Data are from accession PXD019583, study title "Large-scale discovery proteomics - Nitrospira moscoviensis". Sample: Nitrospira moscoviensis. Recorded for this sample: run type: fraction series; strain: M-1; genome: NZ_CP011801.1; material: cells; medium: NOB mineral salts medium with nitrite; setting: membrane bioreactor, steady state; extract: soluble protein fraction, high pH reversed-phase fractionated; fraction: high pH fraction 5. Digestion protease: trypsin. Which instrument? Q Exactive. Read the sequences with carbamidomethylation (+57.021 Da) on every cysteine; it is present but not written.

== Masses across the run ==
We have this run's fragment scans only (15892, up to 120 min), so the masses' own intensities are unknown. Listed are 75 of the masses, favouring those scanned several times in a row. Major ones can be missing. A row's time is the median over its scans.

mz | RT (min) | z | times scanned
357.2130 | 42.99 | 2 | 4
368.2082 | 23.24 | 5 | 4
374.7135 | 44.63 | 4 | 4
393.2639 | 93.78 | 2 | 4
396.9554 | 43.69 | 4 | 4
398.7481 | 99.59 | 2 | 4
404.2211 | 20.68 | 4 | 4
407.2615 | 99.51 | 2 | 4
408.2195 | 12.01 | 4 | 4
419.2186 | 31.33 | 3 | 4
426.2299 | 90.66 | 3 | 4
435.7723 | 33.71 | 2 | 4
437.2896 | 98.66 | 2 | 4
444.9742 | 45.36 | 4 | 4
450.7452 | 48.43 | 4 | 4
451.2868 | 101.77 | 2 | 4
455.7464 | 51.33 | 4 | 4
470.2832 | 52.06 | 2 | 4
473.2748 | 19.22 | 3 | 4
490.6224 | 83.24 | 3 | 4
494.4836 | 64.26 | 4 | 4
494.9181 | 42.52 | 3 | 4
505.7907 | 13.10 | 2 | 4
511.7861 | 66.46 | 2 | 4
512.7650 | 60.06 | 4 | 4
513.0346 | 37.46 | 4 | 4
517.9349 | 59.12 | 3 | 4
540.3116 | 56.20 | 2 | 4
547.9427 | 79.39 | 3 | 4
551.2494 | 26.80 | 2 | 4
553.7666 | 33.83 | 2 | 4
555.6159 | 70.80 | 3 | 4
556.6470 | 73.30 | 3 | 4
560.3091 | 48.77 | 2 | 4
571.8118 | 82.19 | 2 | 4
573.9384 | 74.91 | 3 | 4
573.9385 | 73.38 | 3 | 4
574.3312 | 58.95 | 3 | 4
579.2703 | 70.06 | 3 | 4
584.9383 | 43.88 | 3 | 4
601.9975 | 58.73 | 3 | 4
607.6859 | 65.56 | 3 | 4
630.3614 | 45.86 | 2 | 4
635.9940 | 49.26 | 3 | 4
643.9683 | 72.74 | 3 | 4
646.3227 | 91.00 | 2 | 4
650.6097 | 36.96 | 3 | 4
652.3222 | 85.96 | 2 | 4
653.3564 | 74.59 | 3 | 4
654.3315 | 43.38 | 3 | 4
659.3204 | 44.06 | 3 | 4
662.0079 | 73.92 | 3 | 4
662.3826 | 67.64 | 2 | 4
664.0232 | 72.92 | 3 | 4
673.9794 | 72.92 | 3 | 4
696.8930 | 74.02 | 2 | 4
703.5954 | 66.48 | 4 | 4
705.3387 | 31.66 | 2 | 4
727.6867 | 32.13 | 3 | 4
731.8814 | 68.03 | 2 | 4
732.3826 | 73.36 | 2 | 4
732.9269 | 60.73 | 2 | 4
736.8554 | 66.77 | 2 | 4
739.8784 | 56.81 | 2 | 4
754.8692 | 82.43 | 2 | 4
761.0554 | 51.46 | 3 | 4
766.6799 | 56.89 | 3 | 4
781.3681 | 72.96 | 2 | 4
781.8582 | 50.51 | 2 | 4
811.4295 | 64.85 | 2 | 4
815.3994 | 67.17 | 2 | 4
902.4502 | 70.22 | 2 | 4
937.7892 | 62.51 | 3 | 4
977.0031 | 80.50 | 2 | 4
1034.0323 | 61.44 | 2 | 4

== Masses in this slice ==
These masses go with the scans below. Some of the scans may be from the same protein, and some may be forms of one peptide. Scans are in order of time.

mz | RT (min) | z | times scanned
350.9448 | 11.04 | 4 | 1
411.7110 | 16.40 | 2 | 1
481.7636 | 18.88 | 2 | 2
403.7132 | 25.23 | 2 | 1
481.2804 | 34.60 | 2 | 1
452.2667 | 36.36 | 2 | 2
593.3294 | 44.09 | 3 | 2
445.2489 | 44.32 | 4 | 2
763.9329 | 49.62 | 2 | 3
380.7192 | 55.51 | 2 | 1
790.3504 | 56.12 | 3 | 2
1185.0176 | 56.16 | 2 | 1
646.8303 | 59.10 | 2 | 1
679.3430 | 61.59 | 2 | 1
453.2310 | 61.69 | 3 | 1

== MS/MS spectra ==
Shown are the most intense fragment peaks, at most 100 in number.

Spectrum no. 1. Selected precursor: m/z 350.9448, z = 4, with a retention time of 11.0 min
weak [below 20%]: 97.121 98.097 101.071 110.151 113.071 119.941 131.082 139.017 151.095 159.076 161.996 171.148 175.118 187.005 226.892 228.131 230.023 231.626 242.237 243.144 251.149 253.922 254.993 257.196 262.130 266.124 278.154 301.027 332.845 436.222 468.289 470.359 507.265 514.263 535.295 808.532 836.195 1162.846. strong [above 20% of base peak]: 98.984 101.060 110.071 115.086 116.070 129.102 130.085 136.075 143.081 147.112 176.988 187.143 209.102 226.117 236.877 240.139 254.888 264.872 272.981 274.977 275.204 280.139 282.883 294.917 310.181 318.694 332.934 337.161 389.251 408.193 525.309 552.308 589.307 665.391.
Ranked matches:
1) AAHQVAGTLYNKK, 99%
Protein: D-3-phosphoglycerate dehydrogenase (serA, A0A0K2GHQ9)
Peak labels:
ion	m/z
y1 +K	147.112
y2 +K	275.204
y3 +N	389.251
y4 +Y	552.308
y5 +L	665.391
b2 +AA	143.081
b3 +H	280.139
b4 +Q	408.193
b5 +V	507.265
y1-18	129.102
y1-17	130.085
y2-18	257.196
y4-17	535.295
b3-18	262.130
a2	115.086
internal VAG	228.131
internal AHQ	337.161
immonium Q	101.071
immonium H	110.071
immonium Y	136.075

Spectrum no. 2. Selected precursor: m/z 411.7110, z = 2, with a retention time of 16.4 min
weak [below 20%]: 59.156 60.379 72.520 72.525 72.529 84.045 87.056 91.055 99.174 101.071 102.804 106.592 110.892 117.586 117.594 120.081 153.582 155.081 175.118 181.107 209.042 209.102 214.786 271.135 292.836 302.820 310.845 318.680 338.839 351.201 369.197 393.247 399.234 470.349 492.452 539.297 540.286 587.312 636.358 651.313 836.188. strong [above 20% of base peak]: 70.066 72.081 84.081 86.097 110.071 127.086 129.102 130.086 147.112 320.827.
Ranked matches:
1) GPQM(ox)FVK, 95%
Protein: Uncharacterized protein (NITMOv2_0925, A0A0K2G915)
Peak labels:
ion	m/z
y1 +K	147.112
y3 +FV	393.247
y4 +M(ox)	540.286
b2 +GP	155.081
y1-18	129.102
y1-17	130.086
y5-17	651.313
a2	127.086
immonium P	70.066
immonium V	72.081
immonium Q-17	84.045
immonium K-17	84.081
immonium Q	101.071
immonium F	120.081

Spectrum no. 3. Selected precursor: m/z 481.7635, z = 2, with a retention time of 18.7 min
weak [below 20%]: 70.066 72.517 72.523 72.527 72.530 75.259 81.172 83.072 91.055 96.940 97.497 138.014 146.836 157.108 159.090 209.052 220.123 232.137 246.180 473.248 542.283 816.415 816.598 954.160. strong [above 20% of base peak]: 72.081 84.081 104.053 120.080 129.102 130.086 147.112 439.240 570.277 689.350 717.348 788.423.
Ranked matches:
1) RGPQMFVK, 98%
Protein: Uncharacterized protein (NITMOv2_0925, A0A0K2G915)
Peak labels:
ion	m/z
y1 +K	147.112
y2 +V	246.180
b4	439.240
b4^2	220.123
b5 +M	570.277
b6 +F	717.348
b7 +V	816.415
y1-18	129.102
y1-17	130.086
a5	542.283
a6	689.350
a7	788.423
prec-17^2	473.248
immonium P	70.066
immonium V	72.081
immonium K-17	84.081
immonium M	104.053
immonium F	120.080

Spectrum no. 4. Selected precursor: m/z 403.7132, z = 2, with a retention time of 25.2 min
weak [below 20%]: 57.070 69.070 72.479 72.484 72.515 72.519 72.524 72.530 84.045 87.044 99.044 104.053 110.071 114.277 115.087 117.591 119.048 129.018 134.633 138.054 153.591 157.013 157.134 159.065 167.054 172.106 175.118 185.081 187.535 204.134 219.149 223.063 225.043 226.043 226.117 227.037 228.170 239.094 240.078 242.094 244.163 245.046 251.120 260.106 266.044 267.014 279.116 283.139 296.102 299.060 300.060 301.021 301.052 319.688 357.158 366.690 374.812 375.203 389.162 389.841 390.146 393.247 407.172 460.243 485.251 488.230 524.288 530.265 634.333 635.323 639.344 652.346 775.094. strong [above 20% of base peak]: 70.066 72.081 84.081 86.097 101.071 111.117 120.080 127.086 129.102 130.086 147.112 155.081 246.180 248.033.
Relative to scan 2, this peptide measures about 16.00 Da lighter. Recurring here: that scan's b2, y1 and y3. Shifted by that mass: scan 2's y4 to 524.288.
Ranked matches:
1) GPQMFVK, 99%
Protein: Uncharacterized protein (NITMOv2_0925, A0A0K2G915)
Peak labels:
ion	m/z
y1 +K	147.112
y2 +V	246.180
y3 +F	393.247
y4 +M	524.288
y5 +Q	652.346
y6^2 +P	375.203
b2 +GP	155.081
b3 +Q	283.139
y1-18	129.102
y1-17	130.086
y2-18	228.170
y5-17	635.323
y6-17^2	366.690
a2	127.086
internal PQ	226.117
internal MF-28	251.120
internal QM	260.106
internal MF	279.116
internal PQM	357.158
internal QMF	407.172
immonium P	70.066
immonium V	72.081
immonium Q-17	84.045
immonium K-17	84.081
immonium Q	101.071
immonium M	104.053
immonium F	120.080

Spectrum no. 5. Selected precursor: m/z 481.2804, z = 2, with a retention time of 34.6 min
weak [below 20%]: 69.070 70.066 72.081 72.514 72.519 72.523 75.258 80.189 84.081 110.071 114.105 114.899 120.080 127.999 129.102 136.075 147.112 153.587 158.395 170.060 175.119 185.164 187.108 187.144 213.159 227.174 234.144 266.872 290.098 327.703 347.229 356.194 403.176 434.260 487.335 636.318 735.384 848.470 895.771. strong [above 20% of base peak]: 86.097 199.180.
Ranked matches:
1) ILVSDSLSK, 99%
Protein: D-3-phosphoglycerate dehydrogenase (serA, A0A0K2GHQ9)
Peak labels:
ion	m/z
y1 +K	147.112
y2 +S	234.144
y3 +L	347.229
y4 +S	434.260
y6 +SD	636.318
y7 +V	735.384
y8 +L	848.470
b2 +IL	227.174
y1-18	129.102
a2	199.180
internal LV-28	185.164
internal VS	187.108
internal LV	213.159
internal SDS	290.098
immonium V	72.081
immonium K-17	84.081
immonium L/I	86.097

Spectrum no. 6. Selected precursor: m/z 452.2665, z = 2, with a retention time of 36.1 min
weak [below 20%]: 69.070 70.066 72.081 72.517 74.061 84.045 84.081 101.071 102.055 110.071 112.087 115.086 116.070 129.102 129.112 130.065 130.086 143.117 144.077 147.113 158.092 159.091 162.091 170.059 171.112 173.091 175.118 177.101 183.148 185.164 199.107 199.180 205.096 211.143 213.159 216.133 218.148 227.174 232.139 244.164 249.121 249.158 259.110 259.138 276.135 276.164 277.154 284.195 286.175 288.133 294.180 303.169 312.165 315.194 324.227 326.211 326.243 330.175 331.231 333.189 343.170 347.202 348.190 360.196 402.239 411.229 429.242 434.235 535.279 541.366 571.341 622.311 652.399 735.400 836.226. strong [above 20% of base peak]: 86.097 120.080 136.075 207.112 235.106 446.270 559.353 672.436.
Ranked matches:
1) IGSSLIASR, 25%
Protein: Glutamate 5-kinase (proB, A0A0K2G8X7), if the peptide is right
Peak labels:
ion	m/z
y1 +R	175.118
y3 +AS	333.189
y4 +I	446.270
y5 +L	559.353
b2 +IG	171.112
b6	571.341
y1-17	158.092
y4-17	429.242
a2	143.117
immonium L/I	86.097
immonium R-17	112.087
immonium R	129.112

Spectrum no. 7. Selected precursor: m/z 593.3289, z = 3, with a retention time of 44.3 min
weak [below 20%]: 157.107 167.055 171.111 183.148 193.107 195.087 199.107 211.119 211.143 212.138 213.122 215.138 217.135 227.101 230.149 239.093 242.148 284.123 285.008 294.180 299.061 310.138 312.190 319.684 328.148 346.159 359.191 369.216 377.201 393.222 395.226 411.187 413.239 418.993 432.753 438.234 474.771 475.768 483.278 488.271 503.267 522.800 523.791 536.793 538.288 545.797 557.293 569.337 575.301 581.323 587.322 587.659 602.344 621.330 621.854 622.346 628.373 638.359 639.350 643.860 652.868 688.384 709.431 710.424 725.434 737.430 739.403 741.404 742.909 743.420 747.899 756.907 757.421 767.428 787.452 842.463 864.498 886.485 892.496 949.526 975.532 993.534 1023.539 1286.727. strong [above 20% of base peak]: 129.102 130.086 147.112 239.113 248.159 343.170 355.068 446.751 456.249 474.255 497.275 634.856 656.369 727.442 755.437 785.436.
Ranked matches:
1) RADIISVHTPLTPETK, 99%
Protein: D-3-phosphoglycerate dehydrogenase (serA, A0A0K2GHQ9)
Peak labels:
ion	m/z
y1 +K	147.112
y2 +T	248.159
y3 +E	377.201
y4 +P	474.255
y5 +T	575.301
y6 +L	688.384
y7 +P	785.436
y7^2	393.222
y8 +T	886.485
y9 +H	1023.539
b3 +RAD	343.170
b4 +I	456.249
b5 +I	569.337
b6 +S	656.369
b7 +V	755.437
b8 +H	892.496
b8^2	446.751
b9 +T	993.534
b9^2	497.275
b10^2 +P	545.797
b11^2 +L	602.344
b12^2 +T	652.868
y1-18	129.102
y1-17	130.086
y2-18	230.149
y3-18	359.191
y5-18	557.293
y7-18	767.428
y9-18^2	503.267
b2-17	211.119
b6-18	638.359
b6-18^2	319.684
b7-18	737.430
b7-18^2	369.216
b8-17^2	438.234
b9-18	975.532
b9-18^2	488.271
b10-18^2	536.793
b12-18^2	643.860
b14-18^2	756.907
a6	628.373
a7	727.442
a8	864.498
prec-18^3	587.322
prec-17^3	587.659
internal TP-28	171.111
internal PL-28	183.148
internal TP	199.107
internal PL	211.143
internal LT	215.138
internal PE	227.101
internal HT	239.113
internal TPL-18	294.180
internal TPE-18	310.138
internal TPL	312.190
internal TPE	328.148
internal ADII	413.239
internal PLTPE	538.288

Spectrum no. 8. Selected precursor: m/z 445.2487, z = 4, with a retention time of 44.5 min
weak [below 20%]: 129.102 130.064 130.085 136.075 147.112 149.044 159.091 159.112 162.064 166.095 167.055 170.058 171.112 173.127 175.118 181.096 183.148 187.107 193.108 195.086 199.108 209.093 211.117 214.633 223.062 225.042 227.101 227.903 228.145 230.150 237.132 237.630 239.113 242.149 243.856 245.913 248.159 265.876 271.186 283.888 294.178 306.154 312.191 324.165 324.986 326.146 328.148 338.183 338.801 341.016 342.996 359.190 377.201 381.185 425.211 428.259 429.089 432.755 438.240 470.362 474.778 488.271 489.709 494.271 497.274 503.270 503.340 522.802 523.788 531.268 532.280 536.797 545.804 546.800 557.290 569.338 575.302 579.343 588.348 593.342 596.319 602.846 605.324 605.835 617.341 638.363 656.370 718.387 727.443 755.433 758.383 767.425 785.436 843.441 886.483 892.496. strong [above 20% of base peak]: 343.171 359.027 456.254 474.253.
Same neutral mass as scan 7, in a different charge state and at about the same time. Recurring here: that scan's b10^2, y1, y2, y3, y4, y5, y7 and y8.
Ranked matches:
1) RADIISVHTPLTPETK, 99%
Protein: D-3-phosphoglycerate dehydrogenase (serA, A0A0K2GHQ9)
Peak labels:
ion	m/z
y1 +K	147.112
y2 +T	248.159
y3 +E	377.201
y4 +P	474.253
y4^2	237.630
y5 +T	575.302
y7 +PL	785.436
y8 +T	886.483
y11^2 +SVH	605.324
b2 +RA	228.145
b3 +D	343.171
b4 +I	456.254
b5 +I	569.338
b6 +S	656.370
b7 +V	755.433
b8 +H	892.496
b9^2 +T	497.274
b10^2 +P	545.804
y1-18	129.102
y1-17	130.085
y2-18	230.150
y3-18	359.190
y5-18	557.290
y7-18	767.425
y9-18^2	503.270
y11-18^2	596.319
b2-17	211.117
b3-17	326.146
b4-18	438.240
b6-18	638.363
b9-18^2	488.271
b10-18^2	536.797
b11-18^2	593.342
a4	428.259
a7	727.443
internal SV-28	159.112
internal TP-28	171.112
internal TP-18	181.096
internal SV	187.107
internal TP	199.108
internal PE-18	209.093
internal PE	227.101
internal VH	237.132
internal HT	239.113
internal TPL-18	294.178
internal SVH-18	306.154
internal TPL	312.191
internal SVH	324.165
internal TPE	328.148
internal VHT	338.183
internal SVHT	425.211

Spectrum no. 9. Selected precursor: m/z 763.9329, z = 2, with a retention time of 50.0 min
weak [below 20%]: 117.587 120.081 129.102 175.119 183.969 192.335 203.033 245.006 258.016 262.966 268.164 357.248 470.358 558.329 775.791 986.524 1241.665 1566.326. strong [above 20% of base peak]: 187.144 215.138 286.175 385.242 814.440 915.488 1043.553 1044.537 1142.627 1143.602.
Ranked matches:
1) TIAVVGATGAQGGGLVR, 99%
Protein: NmrA-like family domain-containing protein 1 (NMRAL, A0A0K2GHQ7)
Peak labels:
ion	m/z
y1 +R	175.119
y6	558.329
y9 +GAQ	814.440
y10 +T	915.488
y11 +A	986.524
y12 +G	1043.553
y13 +V	1142.627
y14 +V	1241.665
b2 +TI	215.138
b3 +A	286.175
b4 +V	385.242
b3-18	268.164
a2	187.144
a4	357.248

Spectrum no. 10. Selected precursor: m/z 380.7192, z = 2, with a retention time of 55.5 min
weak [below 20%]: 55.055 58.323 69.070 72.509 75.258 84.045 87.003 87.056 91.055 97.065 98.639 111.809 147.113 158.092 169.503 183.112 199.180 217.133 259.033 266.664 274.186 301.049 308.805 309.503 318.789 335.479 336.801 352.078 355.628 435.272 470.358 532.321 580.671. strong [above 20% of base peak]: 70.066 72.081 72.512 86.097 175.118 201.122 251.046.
Ranked matches: no confident match

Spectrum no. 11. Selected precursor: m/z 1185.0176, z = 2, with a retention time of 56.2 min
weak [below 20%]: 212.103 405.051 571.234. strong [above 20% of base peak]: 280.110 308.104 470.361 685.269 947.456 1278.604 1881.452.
Ranked matches:
1) CFVPNCQANPYAPAGTQSVCK, 60%
Protein: Uncharacterized protein (NITMOv2_0925, A0A0K2G915), if the peptide is right
Peak labels:
ion	m/z
y9	947.456
y12 +PYA	1278.604
b2 +CF	308.104
a2	280.110
internal PN	212.103
internal PNCQAN	685.269

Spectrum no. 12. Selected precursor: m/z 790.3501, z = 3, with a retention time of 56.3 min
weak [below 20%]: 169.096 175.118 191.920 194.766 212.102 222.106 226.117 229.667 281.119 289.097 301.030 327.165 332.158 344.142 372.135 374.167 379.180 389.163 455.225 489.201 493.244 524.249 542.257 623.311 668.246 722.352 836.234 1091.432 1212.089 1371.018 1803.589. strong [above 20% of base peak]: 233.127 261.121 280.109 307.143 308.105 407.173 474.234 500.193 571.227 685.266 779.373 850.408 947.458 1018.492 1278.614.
Ranked matches:
1) CFVPNCQANPYAPAGTQSVCK, 99%
Protein: Uncharacterized protein (NITMOv2_0925, A0A0K2G915)
Peak labels:
ion	m/z
y2 +CK	307.143
y4 +SV	493.244
y6 +TQ	722.352
y7 +G	779.373
y8 +A	850.408
y9 +P	947.458
y9^2	474.234
y10 +A	1018.492
y12 +PY	1278.614
b2 +CF	308.105
b3 +V	407.173
b9	1091.432
b3-18	389.163
a2	280.109
a3	379.180
internal AP	169.096
internal PN	212.102
internal PAG	226.117
internal PY-28	233.127
internal PY	261.121
internal CQ	289.097
internal PAGT	327.165
internal PYA	332.158
internal PNC	372.135
internal GTQS	374.167
internal PAGTQ	455.225
internal PNCQ	500.193
internal PAGTQS	542.257
internal PNCQA	571.227

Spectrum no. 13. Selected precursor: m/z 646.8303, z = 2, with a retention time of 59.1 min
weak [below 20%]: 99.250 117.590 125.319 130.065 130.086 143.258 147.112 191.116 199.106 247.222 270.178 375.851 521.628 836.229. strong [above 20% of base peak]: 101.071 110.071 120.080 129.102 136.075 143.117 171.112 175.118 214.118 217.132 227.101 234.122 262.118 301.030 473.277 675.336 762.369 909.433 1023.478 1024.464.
Ranked matches:
1) GLVNFSSDALNR, 99%
Protein: Glutamate 5-kinase (proB, A0A0K2G8X7)
Peak labels:
ion	m/z
y1 +R	175.118
y4 +ALN	473.277
y6 +SD	675.336
y7 +S	762.369
y8 +F	909.433
y9 +N	1023.478
b2 +GL	171.112
b3 +V	270.178
a2	143.117
internal VN	214.118
internal NF-28	234.122
internal NF	262.118
immonium F	120.080

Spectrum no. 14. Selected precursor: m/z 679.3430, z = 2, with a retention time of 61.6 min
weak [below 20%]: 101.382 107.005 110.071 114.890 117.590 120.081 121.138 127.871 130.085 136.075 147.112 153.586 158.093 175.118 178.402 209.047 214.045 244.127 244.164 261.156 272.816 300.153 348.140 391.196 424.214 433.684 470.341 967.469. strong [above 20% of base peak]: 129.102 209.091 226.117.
Ranked matches:
1) DKFMGLELYNK, 99%
Protein: D-3-phosphoglycerate dehydrogenase (serA, A0A0K2GHQ9)
Peak labels:
ion	m/z
y1 +K	147.112
y2 +N	261.156
y3 +Y	424.214
b2 +DK	244.127
b3 +F	391.196
y1-18	129.102
y1-17	130.085
b2-18	226.117
internal GLE	300.153
immonium F	120.081
immonium Y	136.075

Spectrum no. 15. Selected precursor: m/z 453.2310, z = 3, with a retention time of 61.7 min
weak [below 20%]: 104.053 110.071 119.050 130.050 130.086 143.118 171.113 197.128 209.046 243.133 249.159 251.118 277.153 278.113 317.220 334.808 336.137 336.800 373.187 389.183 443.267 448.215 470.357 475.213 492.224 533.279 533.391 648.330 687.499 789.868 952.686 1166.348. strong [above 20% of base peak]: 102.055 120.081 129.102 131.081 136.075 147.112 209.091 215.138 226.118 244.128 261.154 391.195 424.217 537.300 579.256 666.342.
The same neutral mass as scan 14, in a different charge state and at about the same time. Recurring here: scan 14's b2, b3, y1, y2 and y3.
Ranked matches:
1) DKFMGLELYNK, 99%
Protein: D-3-phosphoglycerate dehydrogenase (serA, A0A0K2GHQ9)
Peak labels:
ion	m/z
y1 +K	147.112
y2 +N	261.154
y2^2	131.081
y3 +Y	424.217
y4 +L	537.300
y5 +E	666.342
b2 +DK	244.128
b3 +F	391.195
b5 +MG	579.256
y1-18	129.102
y1-17	130.086
y5-18	648.330
b2-18	226.118
b3-18	373.187
internal GL-28	143.118
internal GL	171.113
internal LE-28	215.138
internal LE	243.133
internal LY-28	249.159
internal LY	277.153
internal YN	278.113
internal FMG	336.137
immonium E	102.055
immonium M	104.053
immonium F	120.081
immonium Y	136.075

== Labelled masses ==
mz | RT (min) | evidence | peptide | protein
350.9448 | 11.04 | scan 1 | AAHQVAGTLYNKK | serA
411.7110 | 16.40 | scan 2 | GPQM(ox)FVK | Uncharacterized protein (A0A0K2G915)
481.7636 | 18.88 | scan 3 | RGPQMFVK | Uncharacterized protein (A0A0K2G915)
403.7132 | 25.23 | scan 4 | GPQMFVK | Uncharacterized protein (A0A0K2G915)
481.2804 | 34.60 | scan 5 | ILVSDSLSK | serA
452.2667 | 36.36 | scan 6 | IGSSLIASR (only a guess) | proB, if the peptide is right
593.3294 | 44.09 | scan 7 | RADIISVHTPLTPETK | serA
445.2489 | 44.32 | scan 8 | RADIISVHTPLTPETK | serA
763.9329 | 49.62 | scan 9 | TIAVVGATGAQGGGLVR | NMRAL
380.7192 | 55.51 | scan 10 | unknown | -
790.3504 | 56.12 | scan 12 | CFVPNCQANPYAPAGTQSVCK | Uncharacterized protein (A0A0K2G915)
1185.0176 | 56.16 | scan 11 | CFVPNCQANPYAPAGTQSVCK (uncertain) | Uncharacterized protein (A0A0K2G915), if the peptide is right
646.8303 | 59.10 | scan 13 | GLVNFSSDALNR | proB
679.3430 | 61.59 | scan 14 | DKFMGLELYNK | serA
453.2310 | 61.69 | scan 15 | DKFMGLELYNK | serA

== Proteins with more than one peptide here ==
- Scans 1, 5, 7, 8, 14 and 15: 4 peptides of D-3-phosphoglycerate dehydrogenase (serA, A0A0K2GHQ9). These scans cover residues 7-15, 134-144, 197-212 and 426-438 of its 531 residues.
- Scans 2, 3, 4 and 12: 3 peptides of Uncharacterized protein (NITMOv2_0925, A0A0K2G915). These scans cover residues 6-26 and 39-46 of its 78 residues. Scan 11 may belong here too.